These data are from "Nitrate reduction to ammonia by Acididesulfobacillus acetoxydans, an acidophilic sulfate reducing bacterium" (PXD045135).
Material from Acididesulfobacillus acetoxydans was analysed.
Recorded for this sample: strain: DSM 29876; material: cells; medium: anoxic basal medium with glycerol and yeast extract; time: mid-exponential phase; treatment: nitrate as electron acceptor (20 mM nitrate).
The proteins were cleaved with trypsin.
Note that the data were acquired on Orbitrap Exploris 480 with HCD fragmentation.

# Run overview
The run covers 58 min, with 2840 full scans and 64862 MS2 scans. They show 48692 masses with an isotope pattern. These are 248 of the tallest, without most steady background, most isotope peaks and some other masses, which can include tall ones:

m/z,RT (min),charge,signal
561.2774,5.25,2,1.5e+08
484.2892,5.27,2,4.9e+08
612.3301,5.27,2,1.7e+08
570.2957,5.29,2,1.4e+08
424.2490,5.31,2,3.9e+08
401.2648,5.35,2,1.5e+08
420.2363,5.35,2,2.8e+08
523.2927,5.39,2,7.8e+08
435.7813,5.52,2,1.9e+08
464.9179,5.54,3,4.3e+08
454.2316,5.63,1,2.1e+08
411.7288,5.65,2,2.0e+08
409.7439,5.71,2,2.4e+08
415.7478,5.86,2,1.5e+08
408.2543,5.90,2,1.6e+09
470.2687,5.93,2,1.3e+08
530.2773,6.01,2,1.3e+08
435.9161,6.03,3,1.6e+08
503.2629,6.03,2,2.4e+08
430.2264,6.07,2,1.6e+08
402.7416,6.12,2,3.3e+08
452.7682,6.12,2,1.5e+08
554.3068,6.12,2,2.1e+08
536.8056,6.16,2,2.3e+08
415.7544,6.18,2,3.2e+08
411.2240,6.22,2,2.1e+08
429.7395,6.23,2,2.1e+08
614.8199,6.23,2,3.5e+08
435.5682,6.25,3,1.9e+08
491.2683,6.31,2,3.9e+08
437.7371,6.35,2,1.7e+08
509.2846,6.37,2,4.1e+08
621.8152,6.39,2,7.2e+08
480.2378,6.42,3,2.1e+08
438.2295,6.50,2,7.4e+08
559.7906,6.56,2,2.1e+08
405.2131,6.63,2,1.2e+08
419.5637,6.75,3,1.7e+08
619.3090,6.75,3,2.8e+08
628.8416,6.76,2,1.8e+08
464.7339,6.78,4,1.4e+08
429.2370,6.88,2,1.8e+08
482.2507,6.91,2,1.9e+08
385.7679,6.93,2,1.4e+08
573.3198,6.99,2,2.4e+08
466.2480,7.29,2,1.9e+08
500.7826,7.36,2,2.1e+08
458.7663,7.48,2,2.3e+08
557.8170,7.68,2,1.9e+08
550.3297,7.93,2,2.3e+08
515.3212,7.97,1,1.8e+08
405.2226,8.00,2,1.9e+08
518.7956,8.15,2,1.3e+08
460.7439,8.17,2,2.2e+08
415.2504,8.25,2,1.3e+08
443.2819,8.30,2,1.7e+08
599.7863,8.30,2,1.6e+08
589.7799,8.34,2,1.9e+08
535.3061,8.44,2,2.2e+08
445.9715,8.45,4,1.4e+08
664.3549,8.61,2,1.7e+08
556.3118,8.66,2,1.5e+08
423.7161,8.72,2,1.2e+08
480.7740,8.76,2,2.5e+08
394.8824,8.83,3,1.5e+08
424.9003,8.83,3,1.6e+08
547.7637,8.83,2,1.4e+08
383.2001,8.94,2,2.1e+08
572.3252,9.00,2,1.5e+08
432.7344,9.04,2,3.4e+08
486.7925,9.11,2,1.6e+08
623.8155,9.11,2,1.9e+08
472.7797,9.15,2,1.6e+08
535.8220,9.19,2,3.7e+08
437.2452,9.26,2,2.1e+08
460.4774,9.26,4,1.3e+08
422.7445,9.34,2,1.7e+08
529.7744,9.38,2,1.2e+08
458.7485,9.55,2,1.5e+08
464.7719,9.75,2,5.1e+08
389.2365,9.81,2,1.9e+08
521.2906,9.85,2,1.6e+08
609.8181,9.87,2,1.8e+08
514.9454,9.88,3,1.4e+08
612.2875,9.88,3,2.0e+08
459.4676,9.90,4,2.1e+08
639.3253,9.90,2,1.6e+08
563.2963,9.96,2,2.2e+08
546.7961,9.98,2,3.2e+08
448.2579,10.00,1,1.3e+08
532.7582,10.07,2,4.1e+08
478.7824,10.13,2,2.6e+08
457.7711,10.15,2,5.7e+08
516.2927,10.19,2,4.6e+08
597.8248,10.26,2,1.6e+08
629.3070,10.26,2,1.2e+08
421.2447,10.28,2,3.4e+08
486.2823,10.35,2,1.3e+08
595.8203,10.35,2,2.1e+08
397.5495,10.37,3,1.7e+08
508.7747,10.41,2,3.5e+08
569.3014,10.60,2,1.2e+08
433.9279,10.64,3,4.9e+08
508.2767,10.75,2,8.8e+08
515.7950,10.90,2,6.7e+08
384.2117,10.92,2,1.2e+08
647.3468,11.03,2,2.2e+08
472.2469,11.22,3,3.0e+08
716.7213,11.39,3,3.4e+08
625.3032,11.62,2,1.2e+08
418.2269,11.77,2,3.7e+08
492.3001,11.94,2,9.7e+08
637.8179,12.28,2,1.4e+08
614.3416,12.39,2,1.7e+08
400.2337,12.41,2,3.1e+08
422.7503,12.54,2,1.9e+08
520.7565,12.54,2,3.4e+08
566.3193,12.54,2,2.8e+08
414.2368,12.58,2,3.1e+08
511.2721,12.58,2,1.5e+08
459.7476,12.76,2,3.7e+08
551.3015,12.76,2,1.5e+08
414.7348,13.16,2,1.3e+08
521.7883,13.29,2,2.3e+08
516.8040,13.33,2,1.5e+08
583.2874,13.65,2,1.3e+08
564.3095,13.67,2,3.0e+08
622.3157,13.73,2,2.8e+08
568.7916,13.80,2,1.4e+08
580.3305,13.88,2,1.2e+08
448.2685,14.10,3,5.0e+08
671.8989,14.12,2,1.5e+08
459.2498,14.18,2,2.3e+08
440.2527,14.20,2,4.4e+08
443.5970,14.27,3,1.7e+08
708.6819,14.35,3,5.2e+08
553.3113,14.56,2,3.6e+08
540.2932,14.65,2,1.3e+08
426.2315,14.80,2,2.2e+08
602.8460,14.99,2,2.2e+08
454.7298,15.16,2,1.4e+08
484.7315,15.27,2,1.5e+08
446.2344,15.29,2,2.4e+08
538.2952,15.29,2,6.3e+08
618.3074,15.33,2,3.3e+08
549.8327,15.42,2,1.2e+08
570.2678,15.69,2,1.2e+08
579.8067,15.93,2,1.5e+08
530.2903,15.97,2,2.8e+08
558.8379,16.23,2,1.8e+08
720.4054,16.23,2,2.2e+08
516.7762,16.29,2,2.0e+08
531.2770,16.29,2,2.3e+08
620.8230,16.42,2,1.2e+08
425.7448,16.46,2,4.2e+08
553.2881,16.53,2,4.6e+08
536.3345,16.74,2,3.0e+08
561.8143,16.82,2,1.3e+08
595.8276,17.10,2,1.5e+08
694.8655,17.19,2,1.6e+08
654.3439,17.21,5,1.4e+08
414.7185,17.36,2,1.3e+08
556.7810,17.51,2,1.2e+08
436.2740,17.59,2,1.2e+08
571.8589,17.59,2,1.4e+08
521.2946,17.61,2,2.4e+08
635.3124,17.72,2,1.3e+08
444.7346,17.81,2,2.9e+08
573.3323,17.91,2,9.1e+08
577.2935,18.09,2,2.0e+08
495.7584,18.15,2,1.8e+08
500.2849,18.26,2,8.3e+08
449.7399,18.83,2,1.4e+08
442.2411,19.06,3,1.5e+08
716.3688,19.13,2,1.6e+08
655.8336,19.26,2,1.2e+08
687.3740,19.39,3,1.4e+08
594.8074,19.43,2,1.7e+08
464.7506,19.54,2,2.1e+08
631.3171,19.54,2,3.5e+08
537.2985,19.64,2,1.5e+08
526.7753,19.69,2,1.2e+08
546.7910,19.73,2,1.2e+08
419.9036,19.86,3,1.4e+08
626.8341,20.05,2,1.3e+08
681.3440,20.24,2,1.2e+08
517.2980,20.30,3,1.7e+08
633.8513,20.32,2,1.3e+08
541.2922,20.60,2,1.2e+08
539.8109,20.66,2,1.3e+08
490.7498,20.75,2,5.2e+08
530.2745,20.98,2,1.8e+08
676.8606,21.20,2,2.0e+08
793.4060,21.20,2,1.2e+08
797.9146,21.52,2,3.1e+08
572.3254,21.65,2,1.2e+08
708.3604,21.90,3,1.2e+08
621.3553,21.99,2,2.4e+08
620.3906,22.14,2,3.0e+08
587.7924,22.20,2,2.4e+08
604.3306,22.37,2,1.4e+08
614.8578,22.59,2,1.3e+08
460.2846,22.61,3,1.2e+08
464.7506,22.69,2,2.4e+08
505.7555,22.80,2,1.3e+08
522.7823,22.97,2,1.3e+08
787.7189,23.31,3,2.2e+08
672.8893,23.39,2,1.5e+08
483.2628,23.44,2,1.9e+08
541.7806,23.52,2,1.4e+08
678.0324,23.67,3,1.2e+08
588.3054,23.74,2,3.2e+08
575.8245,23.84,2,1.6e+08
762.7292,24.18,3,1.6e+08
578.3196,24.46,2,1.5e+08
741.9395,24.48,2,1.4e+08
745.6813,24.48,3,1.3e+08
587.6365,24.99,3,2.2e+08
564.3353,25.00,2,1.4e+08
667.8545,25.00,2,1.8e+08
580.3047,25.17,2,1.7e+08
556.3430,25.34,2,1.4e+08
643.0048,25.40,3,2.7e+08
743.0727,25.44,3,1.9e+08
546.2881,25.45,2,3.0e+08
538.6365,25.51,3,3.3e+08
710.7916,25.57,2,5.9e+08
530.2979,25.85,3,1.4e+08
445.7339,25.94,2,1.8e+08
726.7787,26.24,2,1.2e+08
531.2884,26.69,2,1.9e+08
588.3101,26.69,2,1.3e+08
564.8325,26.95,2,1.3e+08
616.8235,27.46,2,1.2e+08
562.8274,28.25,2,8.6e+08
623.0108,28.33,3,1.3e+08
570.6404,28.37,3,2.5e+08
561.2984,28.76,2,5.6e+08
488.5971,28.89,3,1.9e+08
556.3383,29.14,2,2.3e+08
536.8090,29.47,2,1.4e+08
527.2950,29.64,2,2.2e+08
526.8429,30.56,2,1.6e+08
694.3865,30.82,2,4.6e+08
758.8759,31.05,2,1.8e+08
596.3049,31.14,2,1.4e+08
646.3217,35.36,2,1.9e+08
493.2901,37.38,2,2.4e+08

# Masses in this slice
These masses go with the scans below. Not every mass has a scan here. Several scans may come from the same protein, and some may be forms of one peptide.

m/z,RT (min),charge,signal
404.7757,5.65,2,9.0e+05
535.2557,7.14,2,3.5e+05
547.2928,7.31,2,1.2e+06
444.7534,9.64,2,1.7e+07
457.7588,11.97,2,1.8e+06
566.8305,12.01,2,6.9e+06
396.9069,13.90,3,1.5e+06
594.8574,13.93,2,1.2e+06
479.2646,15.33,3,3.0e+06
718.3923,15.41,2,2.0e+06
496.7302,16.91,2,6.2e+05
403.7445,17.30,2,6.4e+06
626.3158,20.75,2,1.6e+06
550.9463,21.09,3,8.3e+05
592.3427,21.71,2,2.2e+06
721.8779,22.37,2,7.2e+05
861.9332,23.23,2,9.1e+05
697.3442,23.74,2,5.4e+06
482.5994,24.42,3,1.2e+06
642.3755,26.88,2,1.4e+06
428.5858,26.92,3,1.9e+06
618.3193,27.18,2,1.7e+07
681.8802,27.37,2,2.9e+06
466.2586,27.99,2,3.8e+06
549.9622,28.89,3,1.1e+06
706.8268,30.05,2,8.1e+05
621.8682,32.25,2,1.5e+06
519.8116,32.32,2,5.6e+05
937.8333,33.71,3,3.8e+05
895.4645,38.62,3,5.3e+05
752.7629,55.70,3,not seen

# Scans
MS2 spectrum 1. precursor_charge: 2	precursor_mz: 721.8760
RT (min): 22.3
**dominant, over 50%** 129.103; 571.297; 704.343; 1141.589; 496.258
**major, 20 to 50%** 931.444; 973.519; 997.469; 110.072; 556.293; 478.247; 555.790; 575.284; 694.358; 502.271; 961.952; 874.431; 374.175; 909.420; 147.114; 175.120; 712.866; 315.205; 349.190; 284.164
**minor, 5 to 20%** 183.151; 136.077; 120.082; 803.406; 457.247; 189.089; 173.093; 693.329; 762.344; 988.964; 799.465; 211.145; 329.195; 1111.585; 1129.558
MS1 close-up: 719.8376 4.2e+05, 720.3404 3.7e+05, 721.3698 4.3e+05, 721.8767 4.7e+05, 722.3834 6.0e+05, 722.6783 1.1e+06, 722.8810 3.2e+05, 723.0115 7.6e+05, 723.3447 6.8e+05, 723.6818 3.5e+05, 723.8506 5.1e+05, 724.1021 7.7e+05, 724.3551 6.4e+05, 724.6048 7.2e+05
Peak labels:
  147.114 y1
  496.258 y3
  874.431 y7
  931.444 y8
  1141.589 y10
  571.297 y10^2+
  189.089 b2
  555.790 b11^2+
  129.103 y1-18
  478.247 y3-18
  284.164 b3-18
  712.866 precursor-18^2+
  110.072 imm. H
  136.077 imm. Y
  556.293 b11^2+ isotope
Sequence: TSIPLGPGHSYWK (prob. 0.99)
Source protein: Methionine synthase (DEACI_1435, A0A8S0WF89)

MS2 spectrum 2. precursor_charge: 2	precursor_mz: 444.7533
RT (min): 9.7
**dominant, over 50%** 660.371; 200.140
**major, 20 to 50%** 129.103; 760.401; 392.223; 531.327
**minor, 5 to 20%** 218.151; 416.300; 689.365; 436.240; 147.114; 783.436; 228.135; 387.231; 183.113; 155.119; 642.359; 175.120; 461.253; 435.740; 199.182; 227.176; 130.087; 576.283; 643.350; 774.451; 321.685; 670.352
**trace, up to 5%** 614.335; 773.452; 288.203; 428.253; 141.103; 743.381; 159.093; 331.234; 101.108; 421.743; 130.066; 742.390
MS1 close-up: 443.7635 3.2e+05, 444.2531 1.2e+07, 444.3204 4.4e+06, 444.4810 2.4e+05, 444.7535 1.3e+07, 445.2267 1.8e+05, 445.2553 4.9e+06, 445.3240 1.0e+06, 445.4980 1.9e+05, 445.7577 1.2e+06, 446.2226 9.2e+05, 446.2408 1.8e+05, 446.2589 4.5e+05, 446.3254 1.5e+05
Peak labels:
  147.114 y1
  461.253 y3
  576.283 y4
  689.365 y5
  760.401 y6
  200.140 b2
  428.253 b4
  614.335 b5
  742.390 b6
  129.103 y1-18
  130.087 y1-17
  743.381 y6-17
  183.113 b2-17
  101.108 a1
  436.240 precursor-17^2+
  159.093 imm. W
Sequence: KALDWQK (prob. 0.99)
Source protein: Phosphomethylpyrimidine synthase (DEACI_0774, A0A8S0WLQ3)

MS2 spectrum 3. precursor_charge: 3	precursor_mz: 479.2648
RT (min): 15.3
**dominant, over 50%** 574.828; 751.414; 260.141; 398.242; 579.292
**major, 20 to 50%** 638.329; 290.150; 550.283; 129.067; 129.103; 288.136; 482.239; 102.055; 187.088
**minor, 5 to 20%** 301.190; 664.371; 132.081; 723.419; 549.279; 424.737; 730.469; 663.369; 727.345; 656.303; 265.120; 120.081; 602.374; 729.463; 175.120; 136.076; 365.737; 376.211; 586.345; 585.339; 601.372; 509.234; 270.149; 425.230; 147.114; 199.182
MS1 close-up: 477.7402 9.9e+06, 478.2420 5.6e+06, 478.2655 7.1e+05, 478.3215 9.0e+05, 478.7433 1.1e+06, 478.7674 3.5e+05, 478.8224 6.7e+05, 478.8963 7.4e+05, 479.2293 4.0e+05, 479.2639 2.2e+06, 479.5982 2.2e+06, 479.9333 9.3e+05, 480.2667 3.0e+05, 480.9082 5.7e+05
Peak labels:
  147.114 y1
  301.190 y3
  398.242 y4
  574.828 y11^2+
  288.136 b2
  129.103 y1-18
  260.141 a2
  638.329 internal PARPSE
  102.055 imm. E
Sequence: TWPARPSEIPPGK (prob. 0.90)
Source protein: UDP-N-acetylmuramoyl-tripeptide--D-alanyl-D-alanine ligase (murF, A0A8S0WHS8)
Likely interfering peptide: IHEEFAEPGSYR/3 at m/z 478.90, with y1 175.120, y4 482.239, b4 509.234, y5 579.292, b5 656.303, b6 727.345

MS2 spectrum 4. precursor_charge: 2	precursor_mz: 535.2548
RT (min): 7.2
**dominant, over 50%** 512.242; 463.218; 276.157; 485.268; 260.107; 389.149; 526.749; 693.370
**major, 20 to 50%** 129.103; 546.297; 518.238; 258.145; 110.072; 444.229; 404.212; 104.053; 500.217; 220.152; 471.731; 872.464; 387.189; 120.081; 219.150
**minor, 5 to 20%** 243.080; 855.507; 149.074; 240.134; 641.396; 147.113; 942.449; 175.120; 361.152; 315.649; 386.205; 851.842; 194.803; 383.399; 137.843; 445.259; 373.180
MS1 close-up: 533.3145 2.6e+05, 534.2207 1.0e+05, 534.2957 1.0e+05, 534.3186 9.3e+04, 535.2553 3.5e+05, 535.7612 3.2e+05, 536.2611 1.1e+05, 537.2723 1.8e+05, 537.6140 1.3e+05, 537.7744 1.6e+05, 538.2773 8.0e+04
Peak labels: no ion series assigned
Sequence: not identified

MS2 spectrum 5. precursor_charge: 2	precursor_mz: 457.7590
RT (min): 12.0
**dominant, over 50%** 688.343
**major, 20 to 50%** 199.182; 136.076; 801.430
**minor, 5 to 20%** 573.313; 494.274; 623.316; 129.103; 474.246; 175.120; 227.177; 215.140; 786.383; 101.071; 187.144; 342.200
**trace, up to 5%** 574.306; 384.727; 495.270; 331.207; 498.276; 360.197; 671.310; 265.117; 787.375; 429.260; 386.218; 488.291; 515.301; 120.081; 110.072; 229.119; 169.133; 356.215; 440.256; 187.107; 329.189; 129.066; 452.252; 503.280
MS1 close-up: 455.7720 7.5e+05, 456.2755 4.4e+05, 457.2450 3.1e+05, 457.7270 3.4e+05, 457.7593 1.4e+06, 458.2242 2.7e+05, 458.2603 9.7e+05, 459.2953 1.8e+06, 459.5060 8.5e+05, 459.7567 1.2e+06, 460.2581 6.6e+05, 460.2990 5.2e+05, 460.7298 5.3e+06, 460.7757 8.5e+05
Peak labels:
  175.120 y1
  360.197 y3
  474.246 y4
  573.313 y5
  688.343 y6
  801.430 y7
  227.177 b2
  342.200 b3
  671.310 y6-17
  199.182 a2
  229.119 internal LD
Sequence: LLDVNNAR (prob. 0.99)
Source protein: Acetate kinase (DEACI_2531, A0A8S0WZP9)

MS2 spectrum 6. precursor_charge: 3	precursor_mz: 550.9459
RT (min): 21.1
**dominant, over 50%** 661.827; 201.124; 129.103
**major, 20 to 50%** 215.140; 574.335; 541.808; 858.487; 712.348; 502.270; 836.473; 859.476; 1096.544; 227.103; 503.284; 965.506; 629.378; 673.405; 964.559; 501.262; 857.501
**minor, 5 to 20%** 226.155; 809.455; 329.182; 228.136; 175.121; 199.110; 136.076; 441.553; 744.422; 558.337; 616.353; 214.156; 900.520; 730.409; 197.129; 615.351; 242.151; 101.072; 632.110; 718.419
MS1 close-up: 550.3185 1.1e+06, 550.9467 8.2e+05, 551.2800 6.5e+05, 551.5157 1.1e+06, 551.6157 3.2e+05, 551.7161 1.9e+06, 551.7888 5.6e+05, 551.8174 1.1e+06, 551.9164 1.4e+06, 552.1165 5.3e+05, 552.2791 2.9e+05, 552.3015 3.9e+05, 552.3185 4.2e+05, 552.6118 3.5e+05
Peak labels:
  503.284 y4
  574.335 y5
  673.405 y6
  836.473 y7
  965.506 y8
  1096.544 y9
  661.827 y11^2+
  712.348 y12^2+
  228.136 b3
  329.182 b4
  129.103 y1-18
  242.151 internal VAA
  136.076 imm. Y
Sequence: GGITPEMEYVAAREK (prob. 0.99)
Source protein: Phosphomethylpyrimidine synthase (DEACI_0774, A0A8S0WLQ3)

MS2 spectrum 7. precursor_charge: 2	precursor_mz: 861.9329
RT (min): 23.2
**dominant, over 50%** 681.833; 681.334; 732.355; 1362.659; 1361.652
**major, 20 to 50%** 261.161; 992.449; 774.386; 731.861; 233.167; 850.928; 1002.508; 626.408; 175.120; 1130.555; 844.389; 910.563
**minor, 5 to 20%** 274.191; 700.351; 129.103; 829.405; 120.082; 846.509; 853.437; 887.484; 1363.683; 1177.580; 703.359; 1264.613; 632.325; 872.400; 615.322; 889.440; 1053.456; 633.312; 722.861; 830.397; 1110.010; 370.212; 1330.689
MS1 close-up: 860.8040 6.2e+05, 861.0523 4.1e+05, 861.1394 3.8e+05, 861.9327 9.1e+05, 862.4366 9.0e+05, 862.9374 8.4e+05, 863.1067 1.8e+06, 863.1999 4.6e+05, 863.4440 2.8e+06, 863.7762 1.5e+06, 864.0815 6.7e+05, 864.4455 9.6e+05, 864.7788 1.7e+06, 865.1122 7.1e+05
Peak labels:
  175.120 y1
  700.351 y5
  829.405 y6
  992.449 y7
  1177.580 y9
  1264.613 y10
  1361.652 y11
  681.334 y11^2+
  731.861 y12^2+
  261.161 b2
  722.861 y12-18^2+
  233.167 a2
  853.437 precursor-17^2+
  370.212 internal PSGK
  120.082 imm. F
  681.833 y11^2+ isotope
  1362.659 y11 isotope
Sequence: FLTPSGKYEFYSQR (prob. 0.99)
Source protein: Molybdopterin oxidoreductase (DEACI_1719, A0A8S0Y3Z7)

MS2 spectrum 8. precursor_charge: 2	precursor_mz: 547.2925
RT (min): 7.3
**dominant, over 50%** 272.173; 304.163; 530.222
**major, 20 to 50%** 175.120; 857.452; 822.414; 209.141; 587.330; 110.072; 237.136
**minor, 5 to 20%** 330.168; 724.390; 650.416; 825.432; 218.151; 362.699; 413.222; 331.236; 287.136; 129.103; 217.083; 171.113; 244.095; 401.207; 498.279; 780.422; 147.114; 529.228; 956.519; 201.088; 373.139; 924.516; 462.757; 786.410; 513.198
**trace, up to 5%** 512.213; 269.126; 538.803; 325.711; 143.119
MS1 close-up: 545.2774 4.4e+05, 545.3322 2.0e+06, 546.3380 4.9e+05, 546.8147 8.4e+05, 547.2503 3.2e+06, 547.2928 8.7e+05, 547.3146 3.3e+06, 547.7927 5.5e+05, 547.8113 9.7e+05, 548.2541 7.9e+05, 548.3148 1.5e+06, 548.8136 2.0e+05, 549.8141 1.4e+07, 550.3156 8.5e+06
Peak labels:
  175.120 y1
  272.173 y2
  786.410 y7
  857.452 y8
  956.519 y9
  237.136 b2
  822.414 b8
  209.141 a2
  269.126 internal GTQ-18
  287.136 internal GTQ
  110.072 imm. H
Sequence: HVAGTQLDPR (prob. 0.99)
Source protein: Cyclic di-GMP phosphodiesterase response regulator RpfG (DEACI_0149, A0A8S0VVH9)

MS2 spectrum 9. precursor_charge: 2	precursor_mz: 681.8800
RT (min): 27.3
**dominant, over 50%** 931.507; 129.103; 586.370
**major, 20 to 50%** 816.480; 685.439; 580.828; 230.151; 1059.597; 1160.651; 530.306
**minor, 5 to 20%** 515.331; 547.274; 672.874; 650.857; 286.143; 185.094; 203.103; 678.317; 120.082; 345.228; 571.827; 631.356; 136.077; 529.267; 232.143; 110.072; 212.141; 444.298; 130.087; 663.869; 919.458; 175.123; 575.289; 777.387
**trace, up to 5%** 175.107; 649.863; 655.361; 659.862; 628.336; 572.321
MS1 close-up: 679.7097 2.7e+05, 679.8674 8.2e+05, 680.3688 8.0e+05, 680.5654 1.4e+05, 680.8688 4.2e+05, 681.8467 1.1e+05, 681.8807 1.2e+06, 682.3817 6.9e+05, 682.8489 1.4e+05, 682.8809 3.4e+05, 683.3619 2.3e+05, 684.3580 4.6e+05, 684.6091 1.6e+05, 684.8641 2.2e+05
Peak labels:
  175.123 y1
  232.143 y2
  345.228 y3
  444.298 y4
  515.331 y5
  586.370 y6
  685.439 y7
  816.480 y8
  931.507 y9
  1059.597 y10
  530.306 y10^2+
  1160.651 y11
  580.828 y11^2+
  631.356 y12^2+
  203.103 b2
  547.274 b5
  678.317 b6
  777.387 b7
  919.458 b9
  571.827 y11-18^2+
  572.321 y11-17^2+
  185.094 b2-18
  286.143 b3-18
  529.267 b5-18
  175.107 a2
  672.874 precursor-18^2+
  212.141 internal TK-18
  230.151 internal TK
Sequence: TTTKDMVAAVLGR (prob. 0.99)
Source protein: UDP-N-acetylmuramoyl-tripeptide--D-alanyl-D-alanine ligase (murF, A0A8S0WHS8)

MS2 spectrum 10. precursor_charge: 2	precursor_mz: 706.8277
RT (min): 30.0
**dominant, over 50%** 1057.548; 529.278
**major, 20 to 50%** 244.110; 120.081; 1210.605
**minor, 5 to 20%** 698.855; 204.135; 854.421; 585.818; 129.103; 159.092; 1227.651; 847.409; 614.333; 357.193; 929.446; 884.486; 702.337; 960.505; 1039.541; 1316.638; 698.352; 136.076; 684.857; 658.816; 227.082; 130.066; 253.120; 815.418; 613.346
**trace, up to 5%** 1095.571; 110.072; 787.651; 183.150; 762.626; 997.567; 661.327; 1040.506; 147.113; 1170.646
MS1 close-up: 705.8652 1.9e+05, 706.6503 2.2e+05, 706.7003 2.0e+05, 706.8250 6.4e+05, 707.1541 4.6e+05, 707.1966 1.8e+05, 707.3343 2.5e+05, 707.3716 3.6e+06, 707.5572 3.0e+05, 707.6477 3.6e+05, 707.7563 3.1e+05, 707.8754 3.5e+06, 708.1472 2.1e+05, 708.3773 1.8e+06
Peak labels:
  253.120 y2
  847.409 y9-18
  120.081 imm. F
Sequence: METVSGALQAGDFS (prob. 0.60)
Source protein: UDP-N-acetylmuramoyl-tripeptide--D-alanyl-D-alanine ligase (murF, A0A8S0WHS8), if the peptide is right
Likely interfering peptide: WGLPIWRGEDGK/2 at m/z 707.37, with y1 147.113, y2 204.135, b2 244.110, b3 357.193, y6 661.327, y9 1057.548, b9 1095.571, b10 1210.605, y11 1227.651

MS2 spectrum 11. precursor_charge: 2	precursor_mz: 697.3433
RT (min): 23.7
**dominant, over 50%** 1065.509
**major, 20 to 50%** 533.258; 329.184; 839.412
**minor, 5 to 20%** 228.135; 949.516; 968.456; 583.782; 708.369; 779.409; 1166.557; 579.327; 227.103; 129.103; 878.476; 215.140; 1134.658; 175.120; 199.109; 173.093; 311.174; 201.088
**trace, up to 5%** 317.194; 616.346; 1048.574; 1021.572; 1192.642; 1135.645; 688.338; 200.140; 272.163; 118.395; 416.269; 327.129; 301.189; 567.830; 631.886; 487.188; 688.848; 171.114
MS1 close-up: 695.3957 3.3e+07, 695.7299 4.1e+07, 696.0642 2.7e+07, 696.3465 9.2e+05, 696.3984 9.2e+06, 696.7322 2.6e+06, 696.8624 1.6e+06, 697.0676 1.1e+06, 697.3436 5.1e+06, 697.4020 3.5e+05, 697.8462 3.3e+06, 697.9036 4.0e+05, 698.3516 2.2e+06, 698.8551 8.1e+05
Relative to scan 6, the neutral mass is about 257.14 Da lighter. Shared peaks include that scan's b3 and b4. Shifted by that mass, divided by the ion's charge: that scan's y5 to 317.194 (y3 here), y7 to 579.327 (y5 here), y8 to 708.369 (y6 here), y9 to 839.412 (y7 here), y11^2+ to 533.258 (y9^2+ here).
Peak labels:
  175.120 y1
  317.194 y3
  579.327 y5
  708.369 y6
  839.412 y7
  968.456 y8
  1065.509 y9
  533.258 y9^2+
  1166.557 y10
  583.782 y10^2+
  228.135 b3
  329.184 b4
  311.174 b4-18
  200.140 a3
  301.189 a4
  688.338 precursor-18^2+
  171.114 internal GI
  199.109 internal TP
  215.140 internal IT
  227.103 internal PE
  272.163 internal GIT
  487.188 internal PEME
Sequence: GGITPEMEYVAAR (prob. 0.99)
Source protein: Phosphomethylpyrimidine synthase (DEACI_0774, A0A8S0WLQ3)
Likely interfering peptide: AEGSVAVYEQALR/2 at m/z 696.86, with b2 201.088, y5 616.346, y6 779.409, y7 878.476, y8 949.516, y11 1192.642

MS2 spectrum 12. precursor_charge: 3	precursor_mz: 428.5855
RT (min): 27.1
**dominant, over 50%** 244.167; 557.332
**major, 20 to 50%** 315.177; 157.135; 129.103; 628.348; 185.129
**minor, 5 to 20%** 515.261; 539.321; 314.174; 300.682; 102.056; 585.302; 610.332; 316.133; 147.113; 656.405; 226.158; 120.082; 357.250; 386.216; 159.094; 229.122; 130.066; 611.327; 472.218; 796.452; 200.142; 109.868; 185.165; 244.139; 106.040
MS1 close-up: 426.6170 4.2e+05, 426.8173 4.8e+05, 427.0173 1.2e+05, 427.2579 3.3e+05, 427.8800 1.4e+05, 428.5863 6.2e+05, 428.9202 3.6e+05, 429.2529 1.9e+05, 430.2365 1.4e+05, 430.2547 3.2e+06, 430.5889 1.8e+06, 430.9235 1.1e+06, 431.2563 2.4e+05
Peak labels:
  147.113 y1
  244.167 y2
  357.250 y3
  557.332 y5
  656.405 y6
  200.142 b2
  386.216 b3
  515.261 b4
  628.348 b5
  129.103 y1-18
  226.158 y2-18
  539.321 y5-18
  610.332 b5-18
  611.327 b5-17
  157.135 internal AL-28
  185.129 internal AL
  229.122 internal VE
  314.174 internal EAL
  316.133 internal WE
  102.056 imm. E
  159.094 imm. W
Sequence: AKWELVEALPK (prob. 0.99)
Source protein: UDP-N-acetylmuramoyl-tripeptide--D-alanyl-D-alanine ligase (murF, A0A8S0WHS8)

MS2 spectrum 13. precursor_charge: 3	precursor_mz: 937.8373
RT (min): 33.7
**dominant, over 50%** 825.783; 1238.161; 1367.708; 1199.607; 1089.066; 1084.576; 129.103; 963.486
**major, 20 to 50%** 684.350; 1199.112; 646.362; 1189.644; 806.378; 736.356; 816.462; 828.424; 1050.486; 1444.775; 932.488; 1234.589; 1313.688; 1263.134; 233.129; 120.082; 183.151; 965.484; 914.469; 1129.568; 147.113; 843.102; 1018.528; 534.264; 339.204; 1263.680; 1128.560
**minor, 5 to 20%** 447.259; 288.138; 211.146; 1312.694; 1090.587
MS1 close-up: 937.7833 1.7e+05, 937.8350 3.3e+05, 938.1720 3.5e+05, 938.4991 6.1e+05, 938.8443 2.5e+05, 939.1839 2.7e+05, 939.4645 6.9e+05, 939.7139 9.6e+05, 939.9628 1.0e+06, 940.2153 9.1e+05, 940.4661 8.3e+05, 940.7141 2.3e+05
Peak labels:
  147.113 y1
  447.259 y4
  646.362 y6
  816.462 y8
  1367.708 y12
  684.350 y12^2+
  963.486 b9
  1444.775 b14
  129.103 y1-18
  1313.688 b13-18
Sequence: KESLTATMTPLGTLPYYQAVAQTAQK (prob. 0.60)
Source protein: Phosphomethylpyrimidine synthase (DEACI_0774, A0A8S0WLQ3), if the peptide is right
Likely interfering peptide: AERDLSELVDAPGIFM(ox)GADAPYEEAK/3 at m/z 937.45, with y6 736.356, b8 914.469, y10 1050.486, b10 1128.560

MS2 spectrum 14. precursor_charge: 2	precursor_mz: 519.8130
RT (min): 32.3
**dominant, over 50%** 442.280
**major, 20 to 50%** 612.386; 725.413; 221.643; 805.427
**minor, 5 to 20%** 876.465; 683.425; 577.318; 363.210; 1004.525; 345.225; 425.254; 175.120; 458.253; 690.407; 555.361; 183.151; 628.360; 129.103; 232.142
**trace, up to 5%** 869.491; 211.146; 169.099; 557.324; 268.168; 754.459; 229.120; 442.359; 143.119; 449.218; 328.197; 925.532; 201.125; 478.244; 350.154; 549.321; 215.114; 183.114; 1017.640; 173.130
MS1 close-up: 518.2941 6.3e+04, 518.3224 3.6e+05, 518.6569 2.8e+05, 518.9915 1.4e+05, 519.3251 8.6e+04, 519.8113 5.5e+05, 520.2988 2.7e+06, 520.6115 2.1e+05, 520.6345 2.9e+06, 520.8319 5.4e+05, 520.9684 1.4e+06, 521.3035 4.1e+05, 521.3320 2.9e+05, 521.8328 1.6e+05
Peak labels:
  175.120 y1
  458.253 y3
  557.324 y4
  628.360 y5
  725.413 y6
  363.210 y6^2+
  925.532 y8
  201.125 b2
  183.114 b2-18
  173.130 a2
Sequence: LSLPAVPWR (prob. 0.99)
Source protein: Molybdopterin oxidoreductase (DEACI_1719, A0A8S0Y3Z7)
Likely interfering peptide: KWYVIDAAGLPLGR/3 at m/z 520.30, with y2 232.142, y3 345.225, y4 442.280, b3 478.244, y5 555.361, b4 577.318, y6 612.386, y7 683.425, y8 754.459, b6 805.427, y9 869.491, b7 876.465, b9 1004.525

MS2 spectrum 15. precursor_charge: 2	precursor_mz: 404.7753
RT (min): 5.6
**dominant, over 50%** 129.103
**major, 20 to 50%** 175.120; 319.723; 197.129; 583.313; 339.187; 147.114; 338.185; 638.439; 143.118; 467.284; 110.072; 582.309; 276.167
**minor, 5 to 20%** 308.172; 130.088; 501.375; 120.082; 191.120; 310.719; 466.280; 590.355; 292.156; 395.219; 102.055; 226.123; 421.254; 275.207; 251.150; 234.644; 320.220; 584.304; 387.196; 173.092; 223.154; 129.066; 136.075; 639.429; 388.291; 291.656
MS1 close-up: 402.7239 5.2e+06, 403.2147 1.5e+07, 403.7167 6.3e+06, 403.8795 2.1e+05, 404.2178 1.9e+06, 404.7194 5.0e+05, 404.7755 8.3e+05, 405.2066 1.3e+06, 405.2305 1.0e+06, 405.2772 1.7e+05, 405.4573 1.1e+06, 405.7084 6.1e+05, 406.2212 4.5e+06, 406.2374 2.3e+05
Peak labels:
  147.114 y1
  275.207 y2
  388.291 y3
  501.375 y4
  638.439 y5
  319.723 y5^2+
  308.172 b3
  421.254 b4
  129.103 y1-18
  130.088 y1-17
  143.118 a2
  110.072 imm. H
Sequence: AVHILKK (prob. 0.90)
Source protein: UDP-N-acetylmuramoyl-tripeptide--D-alanyl-D-alanine ligase (murF, A0A8S0WHS8)

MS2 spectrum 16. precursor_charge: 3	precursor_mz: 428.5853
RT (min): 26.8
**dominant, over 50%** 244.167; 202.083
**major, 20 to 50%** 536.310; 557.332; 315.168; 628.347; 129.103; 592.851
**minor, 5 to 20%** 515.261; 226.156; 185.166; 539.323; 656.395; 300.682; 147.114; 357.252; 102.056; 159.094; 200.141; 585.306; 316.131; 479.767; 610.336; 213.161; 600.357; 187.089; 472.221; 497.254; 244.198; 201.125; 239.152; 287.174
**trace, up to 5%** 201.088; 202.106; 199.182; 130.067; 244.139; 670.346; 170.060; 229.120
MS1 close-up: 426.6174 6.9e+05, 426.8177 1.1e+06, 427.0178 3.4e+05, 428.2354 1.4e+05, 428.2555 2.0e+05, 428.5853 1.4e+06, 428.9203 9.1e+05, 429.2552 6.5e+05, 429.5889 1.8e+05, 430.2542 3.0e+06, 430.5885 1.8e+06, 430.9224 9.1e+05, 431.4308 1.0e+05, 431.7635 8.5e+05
The same precursor as scan 12 and at about the same time. Shared peaks include that scan's b2, b4, b5, y1, y2, y3, y5 and y6.
Peak labels:
  147.114 y1
  244.167 y2
  357.252 y3
  557.332 y5
  656.395 y6
  200.141 b2
  515.261 b4
  628.347 b5
  129.103 y1-18
  226.156 y2-18
  539.323 y5-18
  497.254 b4-18
  610.336 b5-18
  600.357 a5
  185.166 internal LV-28
  201.088 internal EA
  201.125 internal VE-28
  213.161 internal LV
  229.120 internal VE
  316.131 internal WE
  102.056 imm. E
  159.094 imm. W
Sequence: AKWELVEALPK (prob. 0.99)
Source protein: UDP-N-acetylmuramoyl-tripeptide--D-alanyl-D-alanine ligase (murF, A0A8S0WHS8)

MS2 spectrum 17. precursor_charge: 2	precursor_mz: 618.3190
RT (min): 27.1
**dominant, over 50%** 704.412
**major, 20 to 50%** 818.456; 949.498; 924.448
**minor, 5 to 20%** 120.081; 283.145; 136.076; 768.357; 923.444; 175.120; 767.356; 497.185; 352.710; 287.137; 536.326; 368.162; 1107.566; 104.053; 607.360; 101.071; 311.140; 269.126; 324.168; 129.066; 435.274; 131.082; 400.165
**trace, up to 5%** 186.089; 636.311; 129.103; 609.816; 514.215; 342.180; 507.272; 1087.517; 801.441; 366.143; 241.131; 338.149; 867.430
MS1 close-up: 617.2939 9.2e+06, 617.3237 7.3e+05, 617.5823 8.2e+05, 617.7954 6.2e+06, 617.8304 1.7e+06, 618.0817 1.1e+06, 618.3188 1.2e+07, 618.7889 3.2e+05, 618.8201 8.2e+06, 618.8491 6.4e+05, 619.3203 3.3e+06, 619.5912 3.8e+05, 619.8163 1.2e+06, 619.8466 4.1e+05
Peak labels:
  175.120 y1
  435.274 y3
  536.326 y4
  607.360 y5
  704.412 y6
  352.710 y6^2+
  818.456 y7
  949.498 y8
  1107.566 y10
  129.066 b2
  186.089 b3
  287.137 b4
  269.126 b4-18
  400.165 b5-18
  514.215 b6-18
  101.071 a2
  104.053 imm. M
  120.081 imm. F
Sequence: GAGTMNPATFLR (prob. 0.99)
Source protein: Glycine--tRNA ligase alpha subunit (glyQ, A0A8S0WRR2)
Likely interfering peptide: FYGVMEGQFR/2 at m/z 617.29, with b2 311.140, b3 368.162, y4 507.272, y5 636.311, y6 767.356, y8 923.444

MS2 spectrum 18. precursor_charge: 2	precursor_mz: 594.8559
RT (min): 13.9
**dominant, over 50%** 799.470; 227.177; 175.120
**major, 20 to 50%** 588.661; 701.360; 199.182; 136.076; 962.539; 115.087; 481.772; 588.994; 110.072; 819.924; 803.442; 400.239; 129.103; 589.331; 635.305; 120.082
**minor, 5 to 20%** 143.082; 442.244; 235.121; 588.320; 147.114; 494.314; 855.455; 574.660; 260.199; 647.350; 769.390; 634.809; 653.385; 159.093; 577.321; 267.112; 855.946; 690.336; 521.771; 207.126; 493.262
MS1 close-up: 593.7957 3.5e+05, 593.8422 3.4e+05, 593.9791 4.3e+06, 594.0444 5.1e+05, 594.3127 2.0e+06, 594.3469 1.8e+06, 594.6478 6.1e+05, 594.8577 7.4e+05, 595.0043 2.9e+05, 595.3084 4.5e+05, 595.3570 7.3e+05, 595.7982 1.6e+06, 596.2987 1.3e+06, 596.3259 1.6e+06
Peak labels:
  147.114 y1
  589.331 y5
  799.470 y7
  400.239 y7^2+
  962.539 y8
  481.772 y8^2+
  227.177 b2
  129.103 y1-18
  199.182 a2
  136.076 imm. Y
Sequence: ILYPLKQEGK (prob. 0.90)
Source protein: Molybdopterin oxidoreductase (DEACI_1719, A0A8S0Y3Z7)

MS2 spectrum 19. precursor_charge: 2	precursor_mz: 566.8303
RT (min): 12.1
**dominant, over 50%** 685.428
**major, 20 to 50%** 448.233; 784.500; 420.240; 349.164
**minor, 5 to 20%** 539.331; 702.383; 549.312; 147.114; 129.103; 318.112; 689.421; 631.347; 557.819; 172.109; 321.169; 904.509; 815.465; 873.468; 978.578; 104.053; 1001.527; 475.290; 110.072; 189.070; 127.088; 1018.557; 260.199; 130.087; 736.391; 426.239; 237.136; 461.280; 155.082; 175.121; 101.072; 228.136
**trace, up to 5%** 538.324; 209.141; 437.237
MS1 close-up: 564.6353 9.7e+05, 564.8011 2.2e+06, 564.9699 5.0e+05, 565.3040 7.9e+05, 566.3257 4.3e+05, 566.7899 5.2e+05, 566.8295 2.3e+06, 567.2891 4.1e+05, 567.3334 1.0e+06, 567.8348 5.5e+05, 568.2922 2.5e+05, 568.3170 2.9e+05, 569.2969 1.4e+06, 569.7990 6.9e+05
Peak labels:
  147.114 y1
  260.199 y2
  475.290 y4
  685.428 y6
  784.500 y7
  461.280 y8^2+
  978.578 y9
  538.324 y10^2+
  155.082 b2
  349.164 b4
  448.233 b5
  873.468 b9
  437.237 b9^2+
  129.103 y1-18
  130.087 y1-17
  127.088 a2
  321.169 a4
  420.240 a5
  209.141 internal HV-28
  237.136 internal HV
  426.239 internal PLSQ
  101.072 imm. Q
  110.072 imm. H
Sequence: GPGHVPLSQLK (prob. 0.99)
Source protein: Phosphomethylpyrimidine synthase (DEACI_0774, A0A8S0WLQ3)
Likely interfering peptide: MGELAGQEAVK/2 at m/z 566.79, with b2 189.070, b3 318.112, y6 631.347, y7 702.383, y8 815.465, y10 1001.527

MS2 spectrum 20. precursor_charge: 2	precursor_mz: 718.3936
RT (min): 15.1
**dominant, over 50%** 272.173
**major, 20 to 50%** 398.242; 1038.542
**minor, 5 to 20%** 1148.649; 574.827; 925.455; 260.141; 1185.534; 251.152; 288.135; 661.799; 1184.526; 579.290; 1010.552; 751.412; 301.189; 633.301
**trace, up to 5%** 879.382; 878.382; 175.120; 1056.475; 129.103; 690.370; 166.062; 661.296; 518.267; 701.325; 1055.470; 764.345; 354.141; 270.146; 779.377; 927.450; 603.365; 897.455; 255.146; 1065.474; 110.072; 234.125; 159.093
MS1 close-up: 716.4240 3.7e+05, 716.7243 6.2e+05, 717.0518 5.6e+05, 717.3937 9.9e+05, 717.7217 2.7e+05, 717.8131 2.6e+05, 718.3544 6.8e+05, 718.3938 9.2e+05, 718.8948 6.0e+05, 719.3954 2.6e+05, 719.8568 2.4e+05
Same neutral mass as scan 3, at another charge and at about the same time. Recurring here: scan 3's b2, y3, y4 and y11^2+.
Peak labels:
  301.189 y3
  398.242 y4
  1148.649 y11
  574.827 y11^2+
  288.135 b2
  925.455 b8
  1038.542 b9
  129.103 y1-18
  260.141 a2
  1010.552 a9
  159.093 imm. W
Sequence: TWPARPSEIPPGK (prob. 0.90)
Source protein: UDP-N-acetylmuramoyl-tripeptide--D-alanyl-D-alanine ligase (murF, A0A8S0WHS8)

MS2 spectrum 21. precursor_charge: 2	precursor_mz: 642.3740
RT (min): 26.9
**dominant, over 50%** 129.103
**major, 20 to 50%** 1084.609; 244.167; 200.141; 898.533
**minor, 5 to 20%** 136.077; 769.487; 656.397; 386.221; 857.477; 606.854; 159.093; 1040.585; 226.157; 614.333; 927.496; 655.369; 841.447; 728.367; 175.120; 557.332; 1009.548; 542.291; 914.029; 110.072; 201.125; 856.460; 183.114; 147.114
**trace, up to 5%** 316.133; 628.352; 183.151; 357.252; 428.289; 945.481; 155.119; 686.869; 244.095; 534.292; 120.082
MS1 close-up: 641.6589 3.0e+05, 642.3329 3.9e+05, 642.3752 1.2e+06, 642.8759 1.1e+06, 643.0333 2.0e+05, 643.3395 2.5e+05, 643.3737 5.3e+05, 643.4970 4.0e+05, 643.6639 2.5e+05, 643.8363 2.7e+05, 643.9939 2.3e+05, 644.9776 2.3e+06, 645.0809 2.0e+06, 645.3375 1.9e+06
The same neutral mass as scan 16, in a different charge state and at about the same time. Recurring here: that scan's b2, b5, y1, y2, y3, y5 and y6.
Peak labels:
  147.114 y1
  244.167 y2
  357.252 y3
  428.289 y4
  557.332 y5
  656.397 y6
  769.487 y7
  898.533 y8
  1084.609 y9
  606.854 y10^2+
  200.141 b2
  386.221 b3
  628.352 b5
  856.460 b7
  927.496 b8
  1040.585 b9
  129.103 y1-18
  226.157 y2-18
  534.292 y9-17^2+
  183.114 b2-17
  316.133 internal WE
  159.093 imm. W
Sequence: AKWELVEALPK (prob. 0.99)
Source protein: UDP-N-acetylmuramoyl-tripeptide--D-alanyl-D-alanine ligase (murF, A0A8S0WHS8)

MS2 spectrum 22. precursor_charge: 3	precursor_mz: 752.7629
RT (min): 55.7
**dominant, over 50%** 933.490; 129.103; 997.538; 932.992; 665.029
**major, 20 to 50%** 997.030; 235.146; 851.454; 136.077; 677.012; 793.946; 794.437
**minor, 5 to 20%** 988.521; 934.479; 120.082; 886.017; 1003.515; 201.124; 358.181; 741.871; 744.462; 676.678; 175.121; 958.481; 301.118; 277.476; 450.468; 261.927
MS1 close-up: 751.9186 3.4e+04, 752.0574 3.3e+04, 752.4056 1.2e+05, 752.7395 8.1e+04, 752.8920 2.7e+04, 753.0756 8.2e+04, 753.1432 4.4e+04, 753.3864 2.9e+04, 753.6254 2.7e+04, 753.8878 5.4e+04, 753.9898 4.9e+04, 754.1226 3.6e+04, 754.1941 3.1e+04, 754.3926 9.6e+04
Peak labels: no ion series assigned
Sequence: not identified

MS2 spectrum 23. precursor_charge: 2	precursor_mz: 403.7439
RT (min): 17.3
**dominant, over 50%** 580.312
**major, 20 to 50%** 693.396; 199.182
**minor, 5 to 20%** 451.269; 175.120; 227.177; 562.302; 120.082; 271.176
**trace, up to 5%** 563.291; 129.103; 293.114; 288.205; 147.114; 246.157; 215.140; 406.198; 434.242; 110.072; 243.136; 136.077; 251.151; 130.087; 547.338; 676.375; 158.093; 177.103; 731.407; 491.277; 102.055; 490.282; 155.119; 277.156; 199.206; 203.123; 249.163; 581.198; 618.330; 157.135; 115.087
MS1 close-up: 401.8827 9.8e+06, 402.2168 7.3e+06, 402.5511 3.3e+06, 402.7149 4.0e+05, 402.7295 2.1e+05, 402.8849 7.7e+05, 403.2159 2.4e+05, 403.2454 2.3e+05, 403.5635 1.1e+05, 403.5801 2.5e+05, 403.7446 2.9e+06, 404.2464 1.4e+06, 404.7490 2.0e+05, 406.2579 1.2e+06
Peak labels:
  147.114 y1
  580.312 y5
  693.396 y6
  227.177 b2
  129.103 y1-18
  130.087 y1-17
  277.156 y2-17
  434.242 y4-18
  562.302 y5-18
  563.291 y5-17
  676.375 y6-17
  199.182 a2
  120.082 imm. F
Sequence: LLQSAFK (prob. 0.80)
Source protein: Phospholipase C/D (DEACI_2594, A0A8S0W3V5), if the peptide is right

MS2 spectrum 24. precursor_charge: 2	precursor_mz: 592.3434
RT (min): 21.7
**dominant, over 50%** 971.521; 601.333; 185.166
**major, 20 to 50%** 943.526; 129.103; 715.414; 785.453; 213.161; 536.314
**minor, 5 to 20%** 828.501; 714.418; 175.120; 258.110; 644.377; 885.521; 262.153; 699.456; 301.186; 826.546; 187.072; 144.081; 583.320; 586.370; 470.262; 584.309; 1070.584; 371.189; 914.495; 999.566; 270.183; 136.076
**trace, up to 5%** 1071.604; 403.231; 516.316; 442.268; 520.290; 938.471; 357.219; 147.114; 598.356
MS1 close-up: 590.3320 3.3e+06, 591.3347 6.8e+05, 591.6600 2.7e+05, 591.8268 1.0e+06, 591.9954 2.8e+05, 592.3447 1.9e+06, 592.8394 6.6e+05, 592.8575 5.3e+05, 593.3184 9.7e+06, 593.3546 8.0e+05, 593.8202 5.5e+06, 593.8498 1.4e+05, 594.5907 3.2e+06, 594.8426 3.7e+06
Peak labels:
  175.120 y1
  262.153 y2
  601.333 y5
  714.418 y6
  785.453 y7
  914.495 y8
  971.521 y9
  1070.584 y10
  213.161 b2
  270.183 b3
  470.262 b5
  583.320 y5-18
  584.309 y5-17
  185.166 a2
  442.268 a5
  258.110 internal GEA
Sequence: LVGEAIPLESR (prob. 0.99)
Source protein: Cyclic di-GMP phosphodiesterase response regulator RpfG (DEACI_0149, A0A8S0VVH9)
Likely interfering peptide: GENGLAQIVER/2 at m/z 593.32, with b2 187.072, y3 403.231, y4 516.316, y5 644.377, y6 715.414, y7 828.501, y8 885.521, y9 999.566

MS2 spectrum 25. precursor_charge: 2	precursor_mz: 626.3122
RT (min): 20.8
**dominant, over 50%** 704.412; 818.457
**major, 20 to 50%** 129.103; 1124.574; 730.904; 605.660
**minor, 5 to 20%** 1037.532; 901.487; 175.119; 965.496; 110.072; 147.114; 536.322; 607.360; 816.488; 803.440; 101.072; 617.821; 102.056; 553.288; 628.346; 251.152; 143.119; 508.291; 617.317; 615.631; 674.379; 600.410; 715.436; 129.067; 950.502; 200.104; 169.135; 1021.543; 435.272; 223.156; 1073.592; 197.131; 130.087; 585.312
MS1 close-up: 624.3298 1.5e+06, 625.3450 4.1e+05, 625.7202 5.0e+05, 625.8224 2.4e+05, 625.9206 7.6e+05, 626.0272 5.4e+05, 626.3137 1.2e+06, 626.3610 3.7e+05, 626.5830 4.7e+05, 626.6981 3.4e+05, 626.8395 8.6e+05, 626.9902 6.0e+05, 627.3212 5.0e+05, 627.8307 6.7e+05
Relative to scan 17, this peptide measures about 15.99 Da heavier. Shared peaks include that scan's b2, y1, y3, y4, y5, y6 and y7. Shifted by that mass: scan 17's y8 to 965.496.
Peak labels:
  175.119 y1
  435.272 y3
  536.322 y4
  607.360 y5
  704.412 y6
  818.457 y7
  965.496 y8
  129.067 b2
  101.072 a2
Sequence: GAGTM(ox)NPATFLR (prob. 0.99)
Source protein: Glycine--tRNA ligase alpha subunit (glyQ, A0A8S0WRR2)
Likely interfering peptide: EKHIPVVEQTDAGLLVK/3 at m/z 626.03, with y1 147.114, b4 508.291, y6 600.410, y7 715.436, y8 816.488, y10 1073.592

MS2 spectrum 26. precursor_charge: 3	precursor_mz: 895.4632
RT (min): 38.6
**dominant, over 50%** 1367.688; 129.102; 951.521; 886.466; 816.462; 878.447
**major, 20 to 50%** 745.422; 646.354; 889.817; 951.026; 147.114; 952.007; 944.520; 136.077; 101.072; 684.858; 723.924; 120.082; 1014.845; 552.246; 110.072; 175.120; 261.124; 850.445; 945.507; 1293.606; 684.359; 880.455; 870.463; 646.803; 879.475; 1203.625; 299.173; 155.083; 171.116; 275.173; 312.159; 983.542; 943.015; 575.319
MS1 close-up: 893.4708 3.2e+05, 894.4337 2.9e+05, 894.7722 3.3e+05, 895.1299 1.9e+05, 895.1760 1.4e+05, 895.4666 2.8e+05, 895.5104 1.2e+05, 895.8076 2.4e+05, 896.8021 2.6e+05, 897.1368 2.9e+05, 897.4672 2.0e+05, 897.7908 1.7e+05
Peak labels:
  147.114 y1
  275.173 y2
  575.319 y5
  646.354 y6
  745.422 y7
  816.462 y8
  944.520 y9
  1367.688 y12
  684.359 y12^2+
  129.102 y1-18
  312.159 b3-18
  299.173 internal QAV
  552.246 internal PYYQ
  101.072 imm. Q
  136.077 imm. Y
  684.858 y12^2+ isotope
Sequence: ESLTATMTPLGTLPYYQAVAQTAQK isolated at M+1 (prob. 0.90)
Source protein: Phosphomethylpyrimidine synthase (DEACI_0774, A0A8S0WLQ3)

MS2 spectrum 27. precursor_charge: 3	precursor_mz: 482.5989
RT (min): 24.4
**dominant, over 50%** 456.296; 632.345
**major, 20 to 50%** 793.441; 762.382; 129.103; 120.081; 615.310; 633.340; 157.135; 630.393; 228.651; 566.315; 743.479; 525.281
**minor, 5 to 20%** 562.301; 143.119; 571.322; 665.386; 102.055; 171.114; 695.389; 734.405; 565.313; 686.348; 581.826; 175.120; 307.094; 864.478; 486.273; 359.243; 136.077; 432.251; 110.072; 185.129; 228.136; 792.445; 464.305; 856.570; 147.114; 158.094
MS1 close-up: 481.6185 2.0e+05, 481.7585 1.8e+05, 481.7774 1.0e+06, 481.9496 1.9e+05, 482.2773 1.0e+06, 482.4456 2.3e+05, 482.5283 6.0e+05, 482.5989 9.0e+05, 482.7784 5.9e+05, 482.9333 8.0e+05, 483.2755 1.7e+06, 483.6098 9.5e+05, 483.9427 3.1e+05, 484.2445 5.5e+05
Peak labels:
  175.120 y1
  359.243 y3
  456.296 y4
  228.651 y4^2+
  571.322 y5
  562.301 b4
  633.340 b5
  762.382 b6
  158.094 y1-17
  102.055 imm. E
  136.077 imm. Y
Sequence: YRELAELDPALR (prob. 0.99)
Source protein: Molybdopterin oxidoreductase (DEACI_1719, A0A8S0Y3Z7)
Likely interfering peptide: LRSEEANQAALLLDRVK/4 at m/z 482.28, with y1 147.114, b4 486.273, b5 615.310, y5 630.393, b6 686.348, y6 743.479, y7 856.570

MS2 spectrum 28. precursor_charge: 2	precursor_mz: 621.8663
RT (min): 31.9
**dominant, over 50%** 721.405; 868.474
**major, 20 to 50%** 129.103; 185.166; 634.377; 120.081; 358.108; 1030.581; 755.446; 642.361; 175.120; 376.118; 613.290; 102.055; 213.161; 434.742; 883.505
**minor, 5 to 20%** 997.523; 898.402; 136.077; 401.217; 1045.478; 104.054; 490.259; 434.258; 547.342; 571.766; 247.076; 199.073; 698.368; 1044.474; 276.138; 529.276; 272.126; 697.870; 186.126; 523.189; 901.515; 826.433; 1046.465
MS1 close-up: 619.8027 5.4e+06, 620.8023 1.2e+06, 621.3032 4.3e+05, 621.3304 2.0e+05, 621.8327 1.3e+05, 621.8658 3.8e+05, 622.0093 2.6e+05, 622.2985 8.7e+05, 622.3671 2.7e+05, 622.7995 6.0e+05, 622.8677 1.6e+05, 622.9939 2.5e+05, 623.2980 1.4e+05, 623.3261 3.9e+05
Peak labels:
  175.120 y1
  401.217 y3
  529.276 y4
  642.361 y5
  755.446 y6
  883.505 y7
  1030.581 y8
  213.161 b2
  185.166 a2
  102.055 imm. E
  120.081 imm. F
Sequence: VLFQILQPER (prob. 0.99)
Source protein: Methionine synthase (DEACI_1435, A0A8S0WF89)

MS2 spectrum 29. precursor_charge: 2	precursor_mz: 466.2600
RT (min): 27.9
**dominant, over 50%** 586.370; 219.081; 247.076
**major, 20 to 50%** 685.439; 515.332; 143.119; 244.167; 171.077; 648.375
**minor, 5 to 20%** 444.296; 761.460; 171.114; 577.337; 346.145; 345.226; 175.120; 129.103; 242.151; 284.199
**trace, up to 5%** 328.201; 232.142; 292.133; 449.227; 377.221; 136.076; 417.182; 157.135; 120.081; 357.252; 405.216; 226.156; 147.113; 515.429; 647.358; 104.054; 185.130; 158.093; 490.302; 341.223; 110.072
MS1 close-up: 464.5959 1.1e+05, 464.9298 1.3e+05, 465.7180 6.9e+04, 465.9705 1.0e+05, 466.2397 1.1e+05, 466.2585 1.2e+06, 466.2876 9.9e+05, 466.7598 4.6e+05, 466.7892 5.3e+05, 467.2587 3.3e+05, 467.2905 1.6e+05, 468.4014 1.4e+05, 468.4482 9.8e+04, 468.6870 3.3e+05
Against scan 9, the neutral mass is about 431.24 Da lighter. Shared peaks include that scan's y1, y2, y3, y4, y5, y6 and y7. Moved by the same mass: that scan's b6 to 247.076 (b2 here), b7 to 346.145 (b3 here).
Peak labels:
  175.120 y1
  232.142 y2
  345.226 y3
  444.296 y4
  515.332 y5
  586.370 y6
  685.439 y7
  247.076 b2
  346.145 b3
  417.182 b4
  158.093 y1-17
  328.201 y3-17
  219.081 a2
  242.151 internal VAA
  104.054 imm. M
Sequence: DMVAAVLGR (prob. 0.99)
Source protein: UDP-N-acetylmuramoyl-tripeptide--D-alanyl-D-alanine ligase (murF, A0A8S0WHS8)
Likely interfering peptide: GLLAGYLPK/2 at m/z 466.29, with y1 147.113, b2 171.114, y2 244.167, b3 284.199, y3 357.252, y5 577.337, y6 648.375, y7 761.460

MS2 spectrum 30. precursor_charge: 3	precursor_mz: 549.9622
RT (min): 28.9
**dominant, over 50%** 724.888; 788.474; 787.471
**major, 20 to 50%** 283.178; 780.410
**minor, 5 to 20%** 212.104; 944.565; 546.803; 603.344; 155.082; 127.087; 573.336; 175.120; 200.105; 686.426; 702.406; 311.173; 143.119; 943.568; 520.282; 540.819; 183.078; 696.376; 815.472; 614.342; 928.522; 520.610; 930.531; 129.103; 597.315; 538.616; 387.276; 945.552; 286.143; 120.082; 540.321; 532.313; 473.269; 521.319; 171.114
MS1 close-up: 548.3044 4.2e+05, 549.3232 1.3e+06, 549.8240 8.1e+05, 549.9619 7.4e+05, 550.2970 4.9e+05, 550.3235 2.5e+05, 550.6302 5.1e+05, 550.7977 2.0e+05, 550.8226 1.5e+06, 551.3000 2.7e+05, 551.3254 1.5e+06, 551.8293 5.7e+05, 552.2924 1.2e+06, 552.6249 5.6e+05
Peak labels:
  175.120 y1
  614.342 y5
  473.269 y8^2+
  546.803 y9^2+
  603.344 y10^2+
  696.376 y12^2+
  724.888 y13^2+
  200.105 b2
  597.315 y5-17
  780.410 y14-17^2+
  183.078 b2-17
  120.082 imm. F
Sequence: AQGGEIFFALPGERR (prob. 0.99)
Source protein: UDP-N-acetylmuramoyl-tripeptide--D-alanyl-D-alanine ligase (murF, A0A8S0WHS8)
Likely interfering peptide: GPGVTIADVLR/2 at m/z 549.32, with b2 155.082, b3 212.104, b4 311.173, y5 573.336, y6 686.426, y7 787.471

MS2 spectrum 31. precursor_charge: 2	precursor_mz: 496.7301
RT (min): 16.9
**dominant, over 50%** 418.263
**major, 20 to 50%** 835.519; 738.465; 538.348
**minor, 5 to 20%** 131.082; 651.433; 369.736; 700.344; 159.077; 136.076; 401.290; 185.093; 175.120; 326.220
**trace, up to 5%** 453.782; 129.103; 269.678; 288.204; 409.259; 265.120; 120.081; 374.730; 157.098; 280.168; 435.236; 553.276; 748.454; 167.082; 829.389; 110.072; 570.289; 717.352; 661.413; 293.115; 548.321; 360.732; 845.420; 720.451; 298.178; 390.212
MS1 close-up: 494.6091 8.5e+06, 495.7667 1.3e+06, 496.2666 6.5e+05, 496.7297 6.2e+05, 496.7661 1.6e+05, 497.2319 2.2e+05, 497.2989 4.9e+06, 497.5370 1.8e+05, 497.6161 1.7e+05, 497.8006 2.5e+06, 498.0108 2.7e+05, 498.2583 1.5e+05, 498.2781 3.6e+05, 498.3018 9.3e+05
Against scan 7, the neutral mass is about 730.41 Da lighter. The peaks in common include that scan's y1, y5 and y6.
Peak labels:
  175.120 y1
  390.212 y3
  553.276 y4
  700.344 y5
  829.389 y6
  293.115 b2
  265.120 a2
  120.081 imm. F
  136.076 imm. Y
Sequence: YEFYSQR (prob. 0.90)
Source protein: Molybdopterin oxidoreductase (DEACI_1719, A0A8S0Y3Z7)

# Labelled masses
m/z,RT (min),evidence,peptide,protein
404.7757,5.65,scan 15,AVHILKK,murF
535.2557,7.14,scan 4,unassigned,-
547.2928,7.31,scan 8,HVAGTQLDPR,Cyclic di-GMP phosphodiesterase response regulator RpfG (A0A8S0VVH9)
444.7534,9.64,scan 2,KALDWQK,Phosphomethylpyrimidine synthase (A0A8S0WLQ3)
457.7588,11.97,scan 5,LLDVNNAR,Acetate kinase (A0A8S0WZP9)
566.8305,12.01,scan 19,GPGHVPLSQLK,Phosphomethylpyrimidine synthase (A0A8S0WLQ3)
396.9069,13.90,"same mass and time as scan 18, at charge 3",ILYPLKQEGK,Molybdopterin oxidoreductase (A0A8S0Y3Z7)
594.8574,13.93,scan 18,ILYPLKQEGK,Molybdopterin oxidoreductase (A0A8S0Y3Z7)
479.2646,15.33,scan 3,TWPARPSEIPPGK,murF
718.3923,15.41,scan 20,TWPARPSEIPPGK,murF
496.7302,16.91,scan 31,YEFYSQR,Molybdopterin oxidoreductase (A0A8S0Y3Z7)
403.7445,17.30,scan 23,LLQSAFK (uncertain),"Phospholipase C/D (A0A8S0W3V5), if the peptide is right"
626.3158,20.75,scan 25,GAGTM(ox)NPATFLR,glyQ
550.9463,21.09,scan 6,GGITPEMEYVAAREK,Phosphomethylpyrimidine synthase (A0A8S0WLQ3)
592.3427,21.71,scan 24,LVGEAIPLESR,Cyclic di-GMP phosphodiesterase response regulator RpfG (A0A8S0VVH9)
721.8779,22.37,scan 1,TSIPLGPGHSYWK,Methionine synthase (A0A8S0WF89)
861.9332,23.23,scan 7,FLTPSGKYEFYSQR,Molybdopterin oxidoreductase (A0A8S0Y3Z7)
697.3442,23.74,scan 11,GGITPEMEYVAAR,Phosphomethylpyrimidine synthase (A0A8S0WLQ3)
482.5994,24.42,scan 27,YRELAELDPALR,Molybdopterin oxidoreductase (A0A8S0Y3Z7)
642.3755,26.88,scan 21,AKWELVEALPK,murF
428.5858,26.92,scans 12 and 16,AKWELVEALPK,murF
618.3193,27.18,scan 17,GAGTMNPATFLR,glyQ
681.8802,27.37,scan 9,TTTKDMVAAVLGR,murF
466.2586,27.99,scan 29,DMVAAVLGR,murF
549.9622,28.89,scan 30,AQGGEIFFALPGERR,murF
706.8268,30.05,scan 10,METVSGALQAGDFS (uncertain),"murF, if the peptide is right"
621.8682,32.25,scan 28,VLFQILQPER,Methionine synthase (A0A8S0WF89)
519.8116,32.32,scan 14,LSLPAVPWR,Molybdopterin oxidoreductase (A0A8S0Y3Z7)
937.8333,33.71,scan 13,KESLTATMTPLGTLPYYQAVAQTAQK (uncertain),"Phosphomethylpyrimidine synthase (A0A8S0WLQ3), if the peptide is right"
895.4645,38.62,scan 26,ESLTATMTPLGTLPYYQAVAQTAQK isolated at M+1,Phosphomethylpyrimidine synthase (A0A8S0WLQ3)
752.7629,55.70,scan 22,unassigned,-

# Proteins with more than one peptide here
- Scans 1 and 28: 2 peptides of Methionine synthase (DEACI_1435, A0A8S0WF89). These scans cover residues 152-164 and 171-180 of its 240 residues.
- Scans 2, 6, 11, 19 and 26: 5 peptides of Phosphomethylpyrimidine synthase (DEACI_0774, A0A8S0WLQ3). These scans cover residues 10-24, 109-133, 266-276 and 377-383 of its 432 residues. Scan 13 may belong here too.
- Scans 3, 9, 12, 15, 16, 20, 21, 29 and 30: 6 peptides of UDP-N-acetylmuramoyl-tripeptide--D-alanyl-D-alanine ligase (murF, A0A8S0WHS8). These scans cover residues 33-47, 77-89, 126-138, 215-225 and 442-448 of its 478 residues. Scan 10 may belong here too.
- Scans 7, 14, 18, 27 and 31: 5 peptides of Molybdopterin oxidoreductase (DEACI_1719, A0A8S0Y3Z7). These scans cover residues 61-70, 370-381, 521-529 and 533-546 of its 692 residues.
- Scans 8 and 24: 2 peptides of Cyclic di-GMP phosphodiesterase response regulator RpfG (DEACI_0149, A0A8S0VVH9). These scans cover residues 349-359 and 391-400 of its 429 residues.